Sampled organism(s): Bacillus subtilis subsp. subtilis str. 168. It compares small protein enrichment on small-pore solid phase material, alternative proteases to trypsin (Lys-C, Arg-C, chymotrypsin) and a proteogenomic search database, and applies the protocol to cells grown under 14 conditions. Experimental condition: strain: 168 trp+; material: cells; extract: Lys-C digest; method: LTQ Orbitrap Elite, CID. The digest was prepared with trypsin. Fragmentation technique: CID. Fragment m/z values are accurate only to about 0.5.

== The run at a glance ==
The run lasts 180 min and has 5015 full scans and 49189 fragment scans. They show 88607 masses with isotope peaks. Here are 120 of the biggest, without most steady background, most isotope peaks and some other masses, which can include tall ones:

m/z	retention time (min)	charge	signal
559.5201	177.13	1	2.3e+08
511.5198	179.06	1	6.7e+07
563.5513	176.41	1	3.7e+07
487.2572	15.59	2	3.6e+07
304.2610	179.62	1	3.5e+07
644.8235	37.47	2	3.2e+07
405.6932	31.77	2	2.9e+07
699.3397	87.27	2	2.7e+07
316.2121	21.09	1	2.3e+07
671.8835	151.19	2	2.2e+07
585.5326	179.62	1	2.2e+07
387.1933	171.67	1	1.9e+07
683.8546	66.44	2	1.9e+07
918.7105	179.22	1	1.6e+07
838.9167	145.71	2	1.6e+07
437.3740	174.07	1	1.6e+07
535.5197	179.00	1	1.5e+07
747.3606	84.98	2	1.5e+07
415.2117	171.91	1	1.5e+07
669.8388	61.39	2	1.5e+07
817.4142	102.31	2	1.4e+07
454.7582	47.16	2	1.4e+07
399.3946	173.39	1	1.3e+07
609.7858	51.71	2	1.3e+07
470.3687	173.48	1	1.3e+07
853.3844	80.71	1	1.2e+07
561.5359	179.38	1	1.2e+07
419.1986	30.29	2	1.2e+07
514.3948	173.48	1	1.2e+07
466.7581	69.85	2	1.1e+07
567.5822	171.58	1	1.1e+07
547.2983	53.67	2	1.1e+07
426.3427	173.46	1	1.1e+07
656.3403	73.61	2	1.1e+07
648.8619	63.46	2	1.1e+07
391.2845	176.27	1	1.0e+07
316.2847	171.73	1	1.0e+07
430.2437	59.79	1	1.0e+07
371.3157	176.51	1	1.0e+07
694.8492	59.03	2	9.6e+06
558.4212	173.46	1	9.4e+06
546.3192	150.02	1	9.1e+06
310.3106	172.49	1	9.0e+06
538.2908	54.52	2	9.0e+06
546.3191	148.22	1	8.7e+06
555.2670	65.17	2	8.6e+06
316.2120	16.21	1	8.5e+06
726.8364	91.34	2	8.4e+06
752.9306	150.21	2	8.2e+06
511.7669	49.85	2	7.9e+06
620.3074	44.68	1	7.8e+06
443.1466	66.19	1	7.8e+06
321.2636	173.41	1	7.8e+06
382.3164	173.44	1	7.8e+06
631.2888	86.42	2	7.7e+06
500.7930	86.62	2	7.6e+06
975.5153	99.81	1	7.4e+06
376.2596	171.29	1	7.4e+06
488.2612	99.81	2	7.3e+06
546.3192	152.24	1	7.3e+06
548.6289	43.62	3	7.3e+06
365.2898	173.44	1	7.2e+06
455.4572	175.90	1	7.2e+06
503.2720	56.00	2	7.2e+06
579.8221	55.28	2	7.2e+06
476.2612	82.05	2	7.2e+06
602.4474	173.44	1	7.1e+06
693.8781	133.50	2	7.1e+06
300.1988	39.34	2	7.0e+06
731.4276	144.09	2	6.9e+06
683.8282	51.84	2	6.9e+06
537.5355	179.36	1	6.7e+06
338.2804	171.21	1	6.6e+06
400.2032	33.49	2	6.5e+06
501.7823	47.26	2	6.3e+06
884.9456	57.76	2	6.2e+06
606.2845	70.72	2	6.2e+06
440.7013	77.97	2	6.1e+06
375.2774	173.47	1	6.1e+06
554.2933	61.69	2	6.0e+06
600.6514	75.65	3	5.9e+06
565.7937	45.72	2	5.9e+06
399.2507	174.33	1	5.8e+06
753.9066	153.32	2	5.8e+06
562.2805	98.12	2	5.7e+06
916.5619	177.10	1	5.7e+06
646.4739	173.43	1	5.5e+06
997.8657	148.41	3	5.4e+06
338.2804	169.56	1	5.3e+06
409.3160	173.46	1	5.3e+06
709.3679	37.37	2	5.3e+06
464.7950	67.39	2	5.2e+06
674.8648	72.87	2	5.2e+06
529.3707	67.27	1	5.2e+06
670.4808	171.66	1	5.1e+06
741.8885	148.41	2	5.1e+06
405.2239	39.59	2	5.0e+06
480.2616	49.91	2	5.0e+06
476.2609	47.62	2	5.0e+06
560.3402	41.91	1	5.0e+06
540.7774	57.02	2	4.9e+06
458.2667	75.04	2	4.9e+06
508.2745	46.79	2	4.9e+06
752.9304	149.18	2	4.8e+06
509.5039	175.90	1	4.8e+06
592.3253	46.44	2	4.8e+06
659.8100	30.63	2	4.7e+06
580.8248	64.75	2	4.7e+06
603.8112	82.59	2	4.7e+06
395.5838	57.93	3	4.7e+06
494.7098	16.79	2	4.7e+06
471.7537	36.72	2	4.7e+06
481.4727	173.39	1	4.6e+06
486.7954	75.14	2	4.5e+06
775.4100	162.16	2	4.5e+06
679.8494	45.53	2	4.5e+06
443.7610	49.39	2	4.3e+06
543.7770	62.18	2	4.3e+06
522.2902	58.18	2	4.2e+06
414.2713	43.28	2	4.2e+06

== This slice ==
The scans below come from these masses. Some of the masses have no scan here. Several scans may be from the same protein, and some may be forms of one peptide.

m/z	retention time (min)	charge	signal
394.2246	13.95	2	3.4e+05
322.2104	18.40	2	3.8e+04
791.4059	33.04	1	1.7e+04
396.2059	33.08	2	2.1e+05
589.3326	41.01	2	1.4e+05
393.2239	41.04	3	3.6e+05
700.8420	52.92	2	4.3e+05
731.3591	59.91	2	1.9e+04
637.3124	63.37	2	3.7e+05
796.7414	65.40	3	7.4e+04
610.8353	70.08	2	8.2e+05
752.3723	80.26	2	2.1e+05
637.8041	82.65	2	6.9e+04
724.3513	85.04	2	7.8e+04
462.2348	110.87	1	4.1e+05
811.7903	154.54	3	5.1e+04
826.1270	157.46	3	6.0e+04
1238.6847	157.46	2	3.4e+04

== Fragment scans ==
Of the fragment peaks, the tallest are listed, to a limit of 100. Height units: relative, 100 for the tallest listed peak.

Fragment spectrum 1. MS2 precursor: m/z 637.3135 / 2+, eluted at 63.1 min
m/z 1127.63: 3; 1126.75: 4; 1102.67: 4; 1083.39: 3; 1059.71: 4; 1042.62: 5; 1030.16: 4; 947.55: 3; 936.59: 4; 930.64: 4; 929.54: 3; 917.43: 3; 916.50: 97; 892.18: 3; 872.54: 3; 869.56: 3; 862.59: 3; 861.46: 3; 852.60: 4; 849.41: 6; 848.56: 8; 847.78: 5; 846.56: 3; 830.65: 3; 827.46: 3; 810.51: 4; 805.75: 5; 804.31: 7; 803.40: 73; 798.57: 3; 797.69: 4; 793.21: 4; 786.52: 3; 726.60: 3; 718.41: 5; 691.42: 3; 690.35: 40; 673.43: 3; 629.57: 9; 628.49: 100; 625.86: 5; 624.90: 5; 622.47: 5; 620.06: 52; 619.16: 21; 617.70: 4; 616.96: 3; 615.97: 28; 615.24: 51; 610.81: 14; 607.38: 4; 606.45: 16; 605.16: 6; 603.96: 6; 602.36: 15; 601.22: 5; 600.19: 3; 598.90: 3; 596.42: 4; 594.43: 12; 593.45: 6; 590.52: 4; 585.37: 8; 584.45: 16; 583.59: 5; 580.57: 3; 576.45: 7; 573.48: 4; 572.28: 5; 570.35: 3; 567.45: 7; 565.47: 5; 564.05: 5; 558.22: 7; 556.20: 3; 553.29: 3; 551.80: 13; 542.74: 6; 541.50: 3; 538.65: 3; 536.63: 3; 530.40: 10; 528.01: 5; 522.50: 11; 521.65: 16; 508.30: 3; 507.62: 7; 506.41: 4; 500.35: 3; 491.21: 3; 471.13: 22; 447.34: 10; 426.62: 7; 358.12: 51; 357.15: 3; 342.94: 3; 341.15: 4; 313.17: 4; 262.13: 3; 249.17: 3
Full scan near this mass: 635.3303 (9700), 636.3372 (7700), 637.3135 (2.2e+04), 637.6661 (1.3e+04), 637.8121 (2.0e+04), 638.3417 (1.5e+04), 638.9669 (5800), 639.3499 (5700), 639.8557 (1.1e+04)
First choice: NGWILNENGEK (prob. 99%)
Peak annotations:
447.34,y4
690.35,y6
803.40,y7
916.50,y8
1102.67,y9
551.80,y9++
358.12,b3
471.13,b4
584.45,b5
827.46,b7
341.15,b3-NH3
628.49,parent-H2O++
691.42,y6 isotope
804.31,y7 isotope
917.43,y8 isotope

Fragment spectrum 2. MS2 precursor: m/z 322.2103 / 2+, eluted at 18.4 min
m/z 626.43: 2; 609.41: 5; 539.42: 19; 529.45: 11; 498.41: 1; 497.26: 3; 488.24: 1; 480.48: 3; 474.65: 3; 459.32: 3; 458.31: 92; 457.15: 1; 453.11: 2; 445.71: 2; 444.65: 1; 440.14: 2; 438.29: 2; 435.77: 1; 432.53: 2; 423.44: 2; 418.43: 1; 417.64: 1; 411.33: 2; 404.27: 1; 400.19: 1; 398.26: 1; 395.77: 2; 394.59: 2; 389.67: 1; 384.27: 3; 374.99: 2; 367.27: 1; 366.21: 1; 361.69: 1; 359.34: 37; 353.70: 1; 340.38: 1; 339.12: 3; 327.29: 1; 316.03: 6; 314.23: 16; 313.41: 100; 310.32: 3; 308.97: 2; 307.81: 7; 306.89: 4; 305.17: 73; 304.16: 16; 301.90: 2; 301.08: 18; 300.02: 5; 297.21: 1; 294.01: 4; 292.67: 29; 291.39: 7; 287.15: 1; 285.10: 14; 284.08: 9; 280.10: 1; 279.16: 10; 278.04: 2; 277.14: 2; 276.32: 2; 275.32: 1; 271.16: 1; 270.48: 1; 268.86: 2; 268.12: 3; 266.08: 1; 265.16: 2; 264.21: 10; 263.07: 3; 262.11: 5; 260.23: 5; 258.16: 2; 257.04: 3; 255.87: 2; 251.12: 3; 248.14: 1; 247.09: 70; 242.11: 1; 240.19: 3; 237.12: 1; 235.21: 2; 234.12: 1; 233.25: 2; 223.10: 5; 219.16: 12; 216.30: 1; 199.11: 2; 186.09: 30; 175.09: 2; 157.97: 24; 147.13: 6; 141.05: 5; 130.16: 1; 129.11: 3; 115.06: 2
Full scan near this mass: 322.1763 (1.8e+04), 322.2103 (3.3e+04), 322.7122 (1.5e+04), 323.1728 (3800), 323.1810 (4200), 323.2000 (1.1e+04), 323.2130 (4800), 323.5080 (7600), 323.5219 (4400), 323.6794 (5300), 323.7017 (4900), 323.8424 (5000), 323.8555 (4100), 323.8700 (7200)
First choice: AGGVLVK (prob. 90%)
Peak annotations:
147.13,y1
359.34,y3
458.31,y4
186.09,b3
285.10,b4
157.97,a3
313.41,parent-H2O++
459.32,y4 isotope

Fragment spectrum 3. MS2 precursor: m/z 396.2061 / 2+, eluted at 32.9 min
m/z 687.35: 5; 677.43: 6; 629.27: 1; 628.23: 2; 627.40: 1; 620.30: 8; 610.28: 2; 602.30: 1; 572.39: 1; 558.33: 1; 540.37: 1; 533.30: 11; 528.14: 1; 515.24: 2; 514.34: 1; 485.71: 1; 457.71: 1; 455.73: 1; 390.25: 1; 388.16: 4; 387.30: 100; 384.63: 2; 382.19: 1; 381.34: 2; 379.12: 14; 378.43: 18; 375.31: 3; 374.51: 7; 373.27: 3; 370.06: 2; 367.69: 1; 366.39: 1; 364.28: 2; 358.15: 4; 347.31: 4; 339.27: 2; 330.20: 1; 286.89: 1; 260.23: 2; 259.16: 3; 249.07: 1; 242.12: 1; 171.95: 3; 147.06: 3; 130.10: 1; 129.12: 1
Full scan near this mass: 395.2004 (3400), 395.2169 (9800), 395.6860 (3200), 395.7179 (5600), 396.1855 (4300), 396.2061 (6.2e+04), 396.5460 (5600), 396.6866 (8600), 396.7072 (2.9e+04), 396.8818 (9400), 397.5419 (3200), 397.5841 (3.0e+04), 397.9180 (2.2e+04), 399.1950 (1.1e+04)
First choice: NGSWSLK (prob. 99%)
Peak annotations:
147.06,y1
347.31,y3
533.30,y4
620.30,y5
677.43,y6
171.95,b2
259.16,b3
628.23,b6-NH3
387.30,parent-H2O++
629.27,b6-NH3 isotope

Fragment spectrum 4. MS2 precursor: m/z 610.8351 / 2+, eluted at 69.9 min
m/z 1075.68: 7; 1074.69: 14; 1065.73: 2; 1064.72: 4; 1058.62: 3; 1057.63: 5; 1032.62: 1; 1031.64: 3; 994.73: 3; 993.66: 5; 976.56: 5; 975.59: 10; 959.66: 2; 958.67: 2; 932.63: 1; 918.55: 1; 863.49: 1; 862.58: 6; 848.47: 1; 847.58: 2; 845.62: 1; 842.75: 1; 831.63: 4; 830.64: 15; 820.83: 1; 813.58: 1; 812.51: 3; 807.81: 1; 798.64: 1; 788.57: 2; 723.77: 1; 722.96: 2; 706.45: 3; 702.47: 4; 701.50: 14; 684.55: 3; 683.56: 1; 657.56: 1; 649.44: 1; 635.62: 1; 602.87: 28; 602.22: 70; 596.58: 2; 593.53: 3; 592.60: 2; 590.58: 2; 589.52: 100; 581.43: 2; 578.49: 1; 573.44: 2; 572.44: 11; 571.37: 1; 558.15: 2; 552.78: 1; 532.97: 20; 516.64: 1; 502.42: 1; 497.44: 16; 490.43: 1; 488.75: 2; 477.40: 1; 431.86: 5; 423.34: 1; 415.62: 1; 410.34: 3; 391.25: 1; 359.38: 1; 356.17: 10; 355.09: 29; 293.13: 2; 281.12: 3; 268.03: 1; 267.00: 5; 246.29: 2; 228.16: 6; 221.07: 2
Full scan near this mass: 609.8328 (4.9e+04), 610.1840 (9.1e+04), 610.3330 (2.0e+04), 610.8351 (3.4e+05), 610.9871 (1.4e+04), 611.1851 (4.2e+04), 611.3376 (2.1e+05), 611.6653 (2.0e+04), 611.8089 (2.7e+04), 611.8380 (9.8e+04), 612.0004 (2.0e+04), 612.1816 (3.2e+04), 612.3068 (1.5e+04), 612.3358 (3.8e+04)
First choice: [Carbamyl]-LAYEEGRLVK (prob. 90%)
Peak annotations:
246.29,y2
572.44,y5
701.50,y6
830.64,y7
993.66,y8
1064.72,y9
532.97,y9++
228.16,b2
706.45,b6
862.58,b7
975.59,b8
1074.69,b9
684.55,y6-NH3
812.51,y7-H2O
958.67,b8-NH3
1057.63,b9-NH3
497.44,y4-H2O or y8++
602.22,parent-H2O++
573.44,y5 isotope
702.47,y6 isotope
831.63,y7 isotope
863.49,b7 isotope
959.66,b8-NH3 isotope
994.73,y8 isotope
1058.62,b9-NH3 isotope
1065.73,y9 isotope
1075.68,b9 isotope

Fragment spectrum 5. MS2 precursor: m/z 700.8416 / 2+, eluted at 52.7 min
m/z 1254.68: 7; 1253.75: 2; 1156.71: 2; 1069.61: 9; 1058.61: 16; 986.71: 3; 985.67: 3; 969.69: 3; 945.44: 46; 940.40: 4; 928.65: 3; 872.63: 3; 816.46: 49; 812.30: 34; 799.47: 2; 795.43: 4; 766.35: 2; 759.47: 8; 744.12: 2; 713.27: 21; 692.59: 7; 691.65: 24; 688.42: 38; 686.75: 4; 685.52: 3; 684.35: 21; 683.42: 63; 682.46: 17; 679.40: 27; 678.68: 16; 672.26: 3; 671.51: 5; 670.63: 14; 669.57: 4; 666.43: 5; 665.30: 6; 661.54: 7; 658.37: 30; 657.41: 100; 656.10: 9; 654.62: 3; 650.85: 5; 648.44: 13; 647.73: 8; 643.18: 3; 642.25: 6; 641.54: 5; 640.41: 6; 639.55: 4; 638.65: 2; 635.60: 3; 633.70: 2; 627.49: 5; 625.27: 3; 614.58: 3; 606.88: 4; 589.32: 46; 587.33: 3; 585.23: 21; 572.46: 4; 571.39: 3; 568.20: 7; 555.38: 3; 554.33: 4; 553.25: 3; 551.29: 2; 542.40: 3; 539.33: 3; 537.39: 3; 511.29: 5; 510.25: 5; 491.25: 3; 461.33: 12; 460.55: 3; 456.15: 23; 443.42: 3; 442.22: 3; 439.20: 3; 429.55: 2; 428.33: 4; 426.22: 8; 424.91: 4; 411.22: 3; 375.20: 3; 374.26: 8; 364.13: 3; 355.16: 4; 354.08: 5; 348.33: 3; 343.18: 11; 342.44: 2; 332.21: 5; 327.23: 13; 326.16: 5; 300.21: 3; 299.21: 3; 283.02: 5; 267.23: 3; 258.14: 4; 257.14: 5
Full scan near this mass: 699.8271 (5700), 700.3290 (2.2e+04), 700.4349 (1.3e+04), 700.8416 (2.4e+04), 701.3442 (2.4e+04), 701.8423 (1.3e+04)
First choice: [Carbamyl]-GNQIEGAVQEGQK (prob. 85%); or something unlisted (prob. 15%)
Peak annotations:
332.21,y3
461.33,y4
589.32,y5
688.42,y6
759.47,y7
816.46,y8
945.44,y9
1058.61,y10
343.18,b3
456.15,b4
585.23,b5
642.25,b6
713.27,b7
812.30,b8
940.40,b9
1069.61,b10
1254.68,b12
571.39,y5-H2O
799.47,y8-NH3
326.16,b3-NH3
439.20,b4-NH3
568.20,b5-NH3
625.27,b6-NH3
795.43,b8-NH3
428.33,a4
691.65,parent-H2O++
643.18,b6 isotope

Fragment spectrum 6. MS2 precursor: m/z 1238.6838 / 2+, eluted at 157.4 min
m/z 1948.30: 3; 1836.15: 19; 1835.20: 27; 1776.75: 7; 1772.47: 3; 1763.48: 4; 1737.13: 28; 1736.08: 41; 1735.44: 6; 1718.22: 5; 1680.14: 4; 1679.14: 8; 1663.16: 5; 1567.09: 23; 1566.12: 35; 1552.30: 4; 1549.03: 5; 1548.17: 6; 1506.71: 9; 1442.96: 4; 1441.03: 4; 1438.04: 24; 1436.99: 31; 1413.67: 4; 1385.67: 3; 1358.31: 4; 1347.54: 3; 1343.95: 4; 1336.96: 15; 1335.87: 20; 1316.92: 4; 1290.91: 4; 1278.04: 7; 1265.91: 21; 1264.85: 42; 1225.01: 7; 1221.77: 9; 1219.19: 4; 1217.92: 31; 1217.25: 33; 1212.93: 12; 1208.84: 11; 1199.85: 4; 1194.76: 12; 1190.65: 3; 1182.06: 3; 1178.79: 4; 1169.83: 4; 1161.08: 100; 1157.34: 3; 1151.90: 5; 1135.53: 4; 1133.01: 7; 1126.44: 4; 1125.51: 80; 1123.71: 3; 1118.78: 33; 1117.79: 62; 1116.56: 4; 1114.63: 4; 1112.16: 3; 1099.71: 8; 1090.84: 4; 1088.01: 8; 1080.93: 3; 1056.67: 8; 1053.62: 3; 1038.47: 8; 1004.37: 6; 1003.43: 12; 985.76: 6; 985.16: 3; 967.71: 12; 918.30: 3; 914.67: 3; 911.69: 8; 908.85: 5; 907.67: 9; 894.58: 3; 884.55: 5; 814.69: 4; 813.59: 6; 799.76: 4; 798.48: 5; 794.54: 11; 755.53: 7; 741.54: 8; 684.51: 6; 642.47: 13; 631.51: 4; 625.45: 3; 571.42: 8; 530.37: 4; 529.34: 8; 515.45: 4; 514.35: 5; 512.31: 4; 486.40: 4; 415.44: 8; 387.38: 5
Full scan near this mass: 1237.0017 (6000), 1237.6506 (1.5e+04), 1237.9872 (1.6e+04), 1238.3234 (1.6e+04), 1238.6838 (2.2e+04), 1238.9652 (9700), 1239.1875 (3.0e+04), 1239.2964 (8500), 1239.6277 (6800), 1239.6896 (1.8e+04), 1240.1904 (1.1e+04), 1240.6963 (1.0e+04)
First choice: [Carbamyl]-LAPFGIVGLETAFPLLYTHFVK (prob. 85%); or something unlisted (prob. 15%)
Peak annotations:
631.51,y5
794.54,y6
907.67,y7
1117.79,y9
1264.85,y10
1335.87,y11
1436.99,y12
1566.12,y13
1679.14,y14
1736.08,y15
1835.20,y16
918.30,y16++
1948.30,y17
1003.43,y18++
1125.51,y20++
1161.08,y21++
529.34,b5
642.47,b6
741.54,b7
798.48,b8
911.69,b9
1212.93,b12
1099.71,y9-H2O
1123.71,b11-H2O
1194.76,b12-H2O
908.85,y7 isotope
1118.78,y9 isotope
1265.91,y10 isotope
1336.96,y11 isotope
1438.04,y12 isotope
1567.09,y13 isotope
1680.14,y14 isotope
1737.13,y15 isotope
1836.15,y16 isotope

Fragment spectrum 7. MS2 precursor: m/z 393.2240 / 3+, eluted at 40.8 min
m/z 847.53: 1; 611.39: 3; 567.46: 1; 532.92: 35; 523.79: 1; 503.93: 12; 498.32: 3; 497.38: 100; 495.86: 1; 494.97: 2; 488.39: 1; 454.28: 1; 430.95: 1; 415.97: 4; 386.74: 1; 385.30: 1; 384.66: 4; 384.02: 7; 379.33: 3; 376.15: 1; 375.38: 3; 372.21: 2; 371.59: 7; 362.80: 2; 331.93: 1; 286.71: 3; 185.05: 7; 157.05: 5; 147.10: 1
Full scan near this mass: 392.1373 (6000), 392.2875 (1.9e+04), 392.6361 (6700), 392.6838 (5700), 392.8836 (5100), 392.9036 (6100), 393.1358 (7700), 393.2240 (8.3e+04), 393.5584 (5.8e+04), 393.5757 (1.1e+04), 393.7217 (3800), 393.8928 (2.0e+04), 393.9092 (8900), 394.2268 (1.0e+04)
First choice: LAYEEGRLVK (prob. 99%)
Peak annotations:
286.71,y5++
415.97,y7++
532.92,y9++
185.05,b2
157.05,a2
497.38,y8++ or y4-H2O

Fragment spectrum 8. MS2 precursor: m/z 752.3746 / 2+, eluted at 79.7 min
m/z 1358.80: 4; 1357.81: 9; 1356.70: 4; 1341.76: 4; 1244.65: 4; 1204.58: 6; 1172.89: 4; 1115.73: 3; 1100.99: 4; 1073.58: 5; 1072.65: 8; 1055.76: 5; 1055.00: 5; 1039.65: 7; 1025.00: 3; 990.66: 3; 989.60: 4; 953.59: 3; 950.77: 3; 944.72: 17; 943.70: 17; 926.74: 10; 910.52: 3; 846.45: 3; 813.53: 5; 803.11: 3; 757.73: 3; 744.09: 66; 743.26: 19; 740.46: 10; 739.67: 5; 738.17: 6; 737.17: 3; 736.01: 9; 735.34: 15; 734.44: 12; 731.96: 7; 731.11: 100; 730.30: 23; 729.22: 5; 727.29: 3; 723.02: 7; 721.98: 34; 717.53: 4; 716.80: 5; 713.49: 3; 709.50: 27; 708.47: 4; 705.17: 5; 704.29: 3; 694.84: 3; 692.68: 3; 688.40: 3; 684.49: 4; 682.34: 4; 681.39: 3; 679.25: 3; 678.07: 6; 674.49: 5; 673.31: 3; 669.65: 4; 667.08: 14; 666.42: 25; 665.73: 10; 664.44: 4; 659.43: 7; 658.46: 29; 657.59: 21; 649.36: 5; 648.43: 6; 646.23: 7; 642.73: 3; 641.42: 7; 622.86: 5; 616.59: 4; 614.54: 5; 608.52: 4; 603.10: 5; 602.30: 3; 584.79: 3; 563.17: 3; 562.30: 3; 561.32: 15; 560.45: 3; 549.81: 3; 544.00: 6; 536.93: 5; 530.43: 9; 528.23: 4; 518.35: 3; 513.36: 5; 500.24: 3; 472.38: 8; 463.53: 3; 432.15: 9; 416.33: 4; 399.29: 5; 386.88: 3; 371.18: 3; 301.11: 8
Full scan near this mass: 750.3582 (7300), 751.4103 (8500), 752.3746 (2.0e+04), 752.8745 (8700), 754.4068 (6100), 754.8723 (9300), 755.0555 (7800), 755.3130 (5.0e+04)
First choice: [Carbamyl]-EQMEWVQNRIK (prob. 90%)
Peak annotations:
416.33,y3
530.43,y4
658.46,y5
943.70,y7
1072.65,y8
666.42,y10++
301.11,b2
432.15,b3
561.32,b4
846.45,b6
1244.65,b9
1357.81,b10
399.29,y3-NH3
513.36,y4-NH3
641.42,y5-NH3
740.46,y6-NH3
926.74,y7-NH3
657.59,y10-H2O++
730.30,b5-NH3
743.26,parent-H2O++
562.30,b4 isotope
659.43,y5 isotope
1073.58,y8 isotope
1358.80,b10 isotope

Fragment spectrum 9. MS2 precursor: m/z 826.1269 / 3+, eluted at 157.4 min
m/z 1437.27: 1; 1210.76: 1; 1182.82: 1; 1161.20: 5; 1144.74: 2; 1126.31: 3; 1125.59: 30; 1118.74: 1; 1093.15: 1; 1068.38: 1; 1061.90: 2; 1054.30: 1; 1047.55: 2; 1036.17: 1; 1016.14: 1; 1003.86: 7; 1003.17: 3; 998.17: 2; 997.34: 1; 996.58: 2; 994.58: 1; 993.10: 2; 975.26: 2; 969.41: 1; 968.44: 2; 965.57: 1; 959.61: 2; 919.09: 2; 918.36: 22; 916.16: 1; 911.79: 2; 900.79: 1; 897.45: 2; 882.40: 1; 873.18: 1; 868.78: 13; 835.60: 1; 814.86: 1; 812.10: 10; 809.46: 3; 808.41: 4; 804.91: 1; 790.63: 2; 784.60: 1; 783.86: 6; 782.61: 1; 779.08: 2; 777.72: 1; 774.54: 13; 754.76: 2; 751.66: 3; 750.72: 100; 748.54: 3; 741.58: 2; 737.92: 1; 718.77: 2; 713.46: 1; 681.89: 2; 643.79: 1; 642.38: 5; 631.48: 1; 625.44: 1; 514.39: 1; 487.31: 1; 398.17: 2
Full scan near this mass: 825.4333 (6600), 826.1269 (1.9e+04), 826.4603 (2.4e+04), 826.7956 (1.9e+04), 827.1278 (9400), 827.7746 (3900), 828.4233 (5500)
First choice: [Carbamyl]-LAPFGIVGLETAFPLLYTHFVK (prob. 35%); or something unlisted (prob. 65%)
Peak annotations:
783.86,y13++
868.78,y15++
918.36,y16++
1003.17,y18++
1125.59,y20++
750.72,y20+++
642.38,b6
774.54,y21+++ or y13-H2O++

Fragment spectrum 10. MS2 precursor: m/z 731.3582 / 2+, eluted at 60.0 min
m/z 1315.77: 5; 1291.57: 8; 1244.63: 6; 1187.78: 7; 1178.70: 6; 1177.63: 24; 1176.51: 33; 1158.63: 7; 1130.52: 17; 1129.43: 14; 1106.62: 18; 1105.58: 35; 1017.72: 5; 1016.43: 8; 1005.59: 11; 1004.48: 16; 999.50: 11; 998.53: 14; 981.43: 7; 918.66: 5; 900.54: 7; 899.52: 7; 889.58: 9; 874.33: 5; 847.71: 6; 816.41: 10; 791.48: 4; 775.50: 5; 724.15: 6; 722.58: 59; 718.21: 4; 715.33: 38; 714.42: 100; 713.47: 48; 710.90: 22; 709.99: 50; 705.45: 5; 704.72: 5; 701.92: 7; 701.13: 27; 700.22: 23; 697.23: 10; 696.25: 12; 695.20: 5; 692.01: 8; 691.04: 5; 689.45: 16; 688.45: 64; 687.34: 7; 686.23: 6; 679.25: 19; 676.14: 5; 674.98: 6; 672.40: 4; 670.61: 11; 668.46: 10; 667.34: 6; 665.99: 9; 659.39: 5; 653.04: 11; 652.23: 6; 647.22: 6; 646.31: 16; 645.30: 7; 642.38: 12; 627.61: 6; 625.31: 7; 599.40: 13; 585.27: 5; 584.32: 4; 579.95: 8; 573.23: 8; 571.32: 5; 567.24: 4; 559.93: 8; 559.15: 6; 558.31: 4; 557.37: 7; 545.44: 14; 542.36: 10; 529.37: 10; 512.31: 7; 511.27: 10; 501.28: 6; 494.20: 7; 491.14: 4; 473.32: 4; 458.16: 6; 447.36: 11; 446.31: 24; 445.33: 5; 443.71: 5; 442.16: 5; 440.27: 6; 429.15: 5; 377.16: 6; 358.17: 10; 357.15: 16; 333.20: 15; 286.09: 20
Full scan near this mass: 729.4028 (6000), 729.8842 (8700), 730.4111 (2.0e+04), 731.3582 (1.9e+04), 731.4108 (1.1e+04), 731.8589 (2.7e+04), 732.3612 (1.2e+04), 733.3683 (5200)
First choice: [Carbamidomethyl]-LDATDNETVIDAK (prob. 70%); or something unlisted (prob. 30%)
Peak annotations:
333.20,y3
446.31,y4
545.44,y5
775.50,y7
889.58,y8
1004.48,y9
1105.58,y10
1176.51,y11
1291.57,y12
286.09,b2
357.15,b3
458.16,b4
573.23,b5
687.34,b6
816.41,b7
1016.43,b9
1129.43,b10
1244.63,b11
1158.63,y11-H2O
440.27,b4-H2O
998.53,b9-H2O
646.31,y6 or y12++
722.58,parent-H2O++
999.50,b9-H2O isotope
1005.59,y9 isotope
1106.62,y10 isotope
1177.63,y11 isotope

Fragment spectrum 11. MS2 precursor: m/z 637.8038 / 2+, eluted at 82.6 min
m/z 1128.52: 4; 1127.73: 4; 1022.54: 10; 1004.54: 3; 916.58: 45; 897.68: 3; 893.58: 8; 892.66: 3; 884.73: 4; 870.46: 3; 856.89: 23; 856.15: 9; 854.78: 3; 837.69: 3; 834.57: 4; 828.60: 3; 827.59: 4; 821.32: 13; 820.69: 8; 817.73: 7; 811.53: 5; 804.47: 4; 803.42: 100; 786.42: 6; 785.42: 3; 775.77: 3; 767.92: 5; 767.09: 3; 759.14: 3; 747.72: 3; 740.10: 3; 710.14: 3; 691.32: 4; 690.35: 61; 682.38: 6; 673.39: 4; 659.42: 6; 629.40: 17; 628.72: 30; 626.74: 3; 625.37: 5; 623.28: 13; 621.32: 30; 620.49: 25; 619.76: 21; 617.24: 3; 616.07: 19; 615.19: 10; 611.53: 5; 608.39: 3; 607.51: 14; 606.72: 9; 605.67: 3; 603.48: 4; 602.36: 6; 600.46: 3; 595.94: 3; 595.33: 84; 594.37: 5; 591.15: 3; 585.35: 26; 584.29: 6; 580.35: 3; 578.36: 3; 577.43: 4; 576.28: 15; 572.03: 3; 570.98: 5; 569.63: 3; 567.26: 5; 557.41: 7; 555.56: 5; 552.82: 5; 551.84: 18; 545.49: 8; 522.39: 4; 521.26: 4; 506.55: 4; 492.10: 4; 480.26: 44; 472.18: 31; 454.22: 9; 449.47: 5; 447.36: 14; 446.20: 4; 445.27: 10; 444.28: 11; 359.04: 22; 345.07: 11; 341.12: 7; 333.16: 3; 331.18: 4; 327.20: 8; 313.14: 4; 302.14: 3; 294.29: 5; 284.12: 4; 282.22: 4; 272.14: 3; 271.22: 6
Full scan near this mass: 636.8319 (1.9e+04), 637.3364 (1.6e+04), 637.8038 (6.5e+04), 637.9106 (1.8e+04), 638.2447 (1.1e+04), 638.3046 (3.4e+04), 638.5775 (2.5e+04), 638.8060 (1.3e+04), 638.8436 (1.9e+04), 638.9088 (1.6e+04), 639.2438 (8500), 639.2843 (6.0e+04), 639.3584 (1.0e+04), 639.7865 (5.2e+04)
Compared with scan 1, this peptide measures about 0.98 Da heavier. Recurring here: scan 1's y4, y6, y7, y8 and y9++.
First choice: N[Deamidated]GWILNENGEK (prob. 99%)
Peak annotations:
333.16,y3
447.36,y4
576.28,y5
690.35,y6
803.42,y7
916.58,y8
551.84,y9++
359.04,b3
472.18,b4
585.35,b5
1128.52,b10
785.42,y7-H2O
786.42,y7-NH3
341.12,b3-H2O
454.22,b4-H2O
567.26,b5-H2O
682.38,b6-NH3
331.18,a3
444.28,a4
628.72,parent-H2O++
577.43,y5 isotope
691.32,y6 isotope
804.47,y7 isotope

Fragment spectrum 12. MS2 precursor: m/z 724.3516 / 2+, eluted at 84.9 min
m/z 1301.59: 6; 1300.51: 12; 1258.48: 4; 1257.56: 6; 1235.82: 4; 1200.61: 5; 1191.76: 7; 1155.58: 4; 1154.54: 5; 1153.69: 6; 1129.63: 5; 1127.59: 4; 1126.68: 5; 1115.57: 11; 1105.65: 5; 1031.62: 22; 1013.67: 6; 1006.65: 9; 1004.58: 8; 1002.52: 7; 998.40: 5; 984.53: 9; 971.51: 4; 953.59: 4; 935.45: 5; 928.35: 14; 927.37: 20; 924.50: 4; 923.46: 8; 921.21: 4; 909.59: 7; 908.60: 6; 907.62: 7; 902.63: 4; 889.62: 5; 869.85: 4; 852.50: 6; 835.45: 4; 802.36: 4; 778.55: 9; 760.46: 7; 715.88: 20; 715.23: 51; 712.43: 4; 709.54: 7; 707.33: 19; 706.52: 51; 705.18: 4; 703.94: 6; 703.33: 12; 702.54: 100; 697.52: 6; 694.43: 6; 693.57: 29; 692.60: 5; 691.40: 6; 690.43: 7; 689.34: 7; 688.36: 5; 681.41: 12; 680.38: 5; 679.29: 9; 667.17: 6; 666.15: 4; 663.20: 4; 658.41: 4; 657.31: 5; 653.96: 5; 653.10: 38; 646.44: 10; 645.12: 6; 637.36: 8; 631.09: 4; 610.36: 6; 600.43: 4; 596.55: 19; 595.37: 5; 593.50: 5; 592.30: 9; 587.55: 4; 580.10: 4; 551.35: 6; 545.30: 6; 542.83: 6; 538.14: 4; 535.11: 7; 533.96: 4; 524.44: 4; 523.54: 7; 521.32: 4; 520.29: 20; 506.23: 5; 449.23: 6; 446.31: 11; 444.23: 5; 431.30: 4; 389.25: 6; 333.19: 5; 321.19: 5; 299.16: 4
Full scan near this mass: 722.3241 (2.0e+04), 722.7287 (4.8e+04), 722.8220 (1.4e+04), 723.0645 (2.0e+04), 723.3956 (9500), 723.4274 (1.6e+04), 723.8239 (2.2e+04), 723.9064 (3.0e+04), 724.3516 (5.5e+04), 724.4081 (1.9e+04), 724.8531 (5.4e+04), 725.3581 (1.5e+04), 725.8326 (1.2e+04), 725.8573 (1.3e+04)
First choice: [Carbamyl]-LDATDNETVIDAK (prob. 30%); or something unlisted (prob. 70%)
Peak annotations:
333.19,y3
446.31,y4
545.30,y5
646.44,y6
889.62,y8
1004.58,y9
1105.65,y10
444.23,b4
802.36,b7
1002.52,b9
1115.57,b10
984.53,b9-H2O
715.23,parent-H2O++

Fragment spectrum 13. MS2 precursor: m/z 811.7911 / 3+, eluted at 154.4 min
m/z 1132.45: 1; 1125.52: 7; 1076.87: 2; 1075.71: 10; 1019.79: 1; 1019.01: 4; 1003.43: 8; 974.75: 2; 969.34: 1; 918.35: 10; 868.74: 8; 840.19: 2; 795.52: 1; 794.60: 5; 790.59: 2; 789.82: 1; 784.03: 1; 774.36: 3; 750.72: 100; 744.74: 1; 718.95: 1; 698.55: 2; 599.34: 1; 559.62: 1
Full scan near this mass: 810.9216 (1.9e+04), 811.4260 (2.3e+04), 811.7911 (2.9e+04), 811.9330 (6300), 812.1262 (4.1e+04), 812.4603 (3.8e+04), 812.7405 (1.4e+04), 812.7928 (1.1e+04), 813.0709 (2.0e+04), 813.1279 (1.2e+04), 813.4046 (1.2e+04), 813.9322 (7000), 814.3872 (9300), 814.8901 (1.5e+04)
Compared with scan 6, the neutral mass is about 43.00 Da lighter. Recurring here: that scan's y6, y16++, y18++ and y20++.
First choice: LAPFGIVGLETAFPLLYTHFVK (prob. 99%)
Peak annotations:
794.60,y6
918.35,y16++
1003.43,y18++
1125.52,y20++
750.72,y20+++
868.74,b9 or y15++
795.52,y6 isotope

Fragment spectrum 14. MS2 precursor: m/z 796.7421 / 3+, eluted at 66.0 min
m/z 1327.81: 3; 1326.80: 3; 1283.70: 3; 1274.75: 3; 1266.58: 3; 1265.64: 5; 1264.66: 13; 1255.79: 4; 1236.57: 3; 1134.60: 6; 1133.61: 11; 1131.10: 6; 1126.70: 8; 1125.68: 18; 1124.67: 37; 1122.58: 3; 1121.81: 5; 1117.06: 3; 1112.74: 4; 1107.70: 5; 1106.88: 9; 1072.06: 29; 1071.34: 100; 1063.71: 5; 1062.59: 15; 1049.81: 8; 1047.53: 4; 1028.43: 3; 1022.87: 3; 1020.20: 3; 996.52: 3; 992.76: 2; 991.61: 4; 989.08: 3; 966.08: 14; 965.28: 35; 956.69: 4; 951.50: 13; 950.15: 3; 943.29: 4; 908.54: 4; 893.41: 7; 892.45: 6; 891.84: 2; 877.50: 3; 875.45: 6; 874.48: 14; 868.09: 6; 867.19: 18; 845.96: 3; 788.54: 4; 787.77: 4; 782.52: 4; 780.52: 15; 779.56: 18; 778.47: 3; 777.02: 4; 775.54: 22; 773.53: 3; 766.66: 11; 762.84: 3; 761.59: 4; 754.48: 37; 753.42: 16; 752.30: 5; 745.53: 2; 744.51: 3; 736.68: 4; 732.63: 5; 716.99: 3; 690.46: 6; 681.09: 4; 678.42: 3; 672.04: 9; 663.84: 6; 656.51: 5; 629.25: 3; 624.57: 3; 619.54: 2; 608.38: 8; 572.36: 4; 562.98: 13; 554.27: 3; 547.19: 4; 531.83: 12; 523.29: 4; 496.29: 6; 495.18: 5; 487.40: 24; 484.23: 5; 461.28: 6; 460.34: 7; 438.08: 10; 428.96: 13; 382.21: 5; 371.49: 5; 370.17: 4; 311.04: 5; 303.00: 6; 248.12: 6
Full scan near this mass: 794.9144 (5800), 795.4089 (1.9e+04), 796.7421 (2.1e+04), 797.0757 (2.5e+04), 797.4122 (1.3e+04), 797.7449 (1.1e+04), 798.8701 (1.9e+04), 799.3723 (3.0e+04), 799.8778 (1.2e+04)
First choice: unassigned

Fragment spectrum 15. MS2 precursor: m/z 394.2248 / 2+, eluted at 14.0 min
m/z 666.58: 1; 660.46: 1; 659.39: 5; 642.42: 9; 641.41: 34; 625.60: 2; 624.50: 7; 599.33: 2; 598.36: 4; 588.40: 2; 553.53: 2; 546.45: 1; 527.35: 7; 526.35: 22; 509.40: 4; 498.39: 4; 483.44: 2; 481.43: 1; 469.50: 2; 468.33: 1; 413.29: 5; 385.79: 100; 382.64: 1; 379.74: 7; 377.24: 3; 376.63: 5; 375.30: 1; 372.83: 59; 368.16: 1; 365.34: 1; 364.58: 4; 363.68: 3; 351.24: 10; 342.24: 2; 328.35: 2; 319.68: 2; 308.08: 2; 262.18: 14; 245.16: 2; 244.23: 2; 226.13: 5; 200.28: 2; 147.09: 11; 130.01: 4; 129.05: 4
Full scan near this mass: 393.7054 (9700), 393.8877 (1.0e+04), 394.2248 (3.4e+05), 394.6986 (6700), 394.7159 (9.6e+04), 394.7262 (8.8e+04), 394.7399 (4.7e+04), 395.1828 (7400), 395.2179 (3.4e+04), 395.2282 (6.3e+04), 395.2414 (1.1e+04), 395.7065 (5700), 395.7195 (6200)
First choice: [Carbamyl]-RAAAIDK (prob. 85%); or something unlisted (prob. 15%)
Peak annotations:
147.09,y1
262.18,y2
375.30,y3
588.40,y6
342.24,b3
413.29,b4
526.35,b5
641.41,b6
129.05,y1-H2O
244.23,y2-H2O
509.40,b5-NH3
624.50,b6-NH3
498.39,a5
527.35,b5 isotope
625.60,b6-NH3 isotope
642.42,b6 isotope

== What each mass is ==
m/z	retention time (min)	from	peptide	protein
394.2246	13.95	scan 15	[Carbamyl]-RAAAIDK	pyrC
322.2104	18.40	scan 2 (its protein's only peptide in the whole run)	AGGVLVK	yetK (rests on one peptide)
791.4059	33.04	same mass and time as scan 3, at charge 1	NGSWSLK	pyrC
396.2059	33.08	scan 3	NGSWSLK	pyrC
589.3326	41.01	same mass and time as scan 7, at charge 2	LAYEEGRLVK	pyrC
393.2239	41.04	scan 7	LAYEEGRLVK	pyrC
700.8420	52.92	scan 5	[Carbamyl]-GNQIEGAVQEGQK	pyrE
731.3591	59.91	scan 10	[Carbamidomethyl]-LDATDNETVIDAK (uncertain)	pyrC, if the peptide is right
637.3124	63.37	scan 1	NGWILNENGEK	pyrC
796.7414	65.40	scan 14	unassigned	-
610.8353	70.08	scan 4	[Carbamyl]-LAYEEGRLVK	pyrC
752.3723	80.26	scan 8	[Carbamyl]-EQMEWVQNRIK	pyrC
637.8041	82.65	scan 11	N[Deamidated]GWILNENGEK	pyrC
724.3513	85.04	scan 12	[Carbamyl]-LDATDNETVIDAK (only a guess)	pyrC, if the peptide is right
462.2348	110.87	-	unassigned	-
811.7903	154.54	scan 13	LAPFGIVGLETAFPLLYTHFVK	pyrC
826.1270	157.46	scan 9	[Carbamyl]-LAPFGIVGLETAFPLLYTHFVK (only a guess)	pyrC, if the peptide is right
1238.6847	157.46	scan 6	[Carbamyl]-LAPFGIVGLETAFPLLYTHFVK	pyrC

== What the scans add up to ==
- Scans 1, 3, 4, 6, 7, 8, 11, 13 and 15: 6 peptides of Dihydroorotase (pyrC, P25995). These scans cover residues 7-17, 102-112, 167-173, 319-347 and 419-428 of its 428 residues. Scans 9, 10 and 12 may belong here too.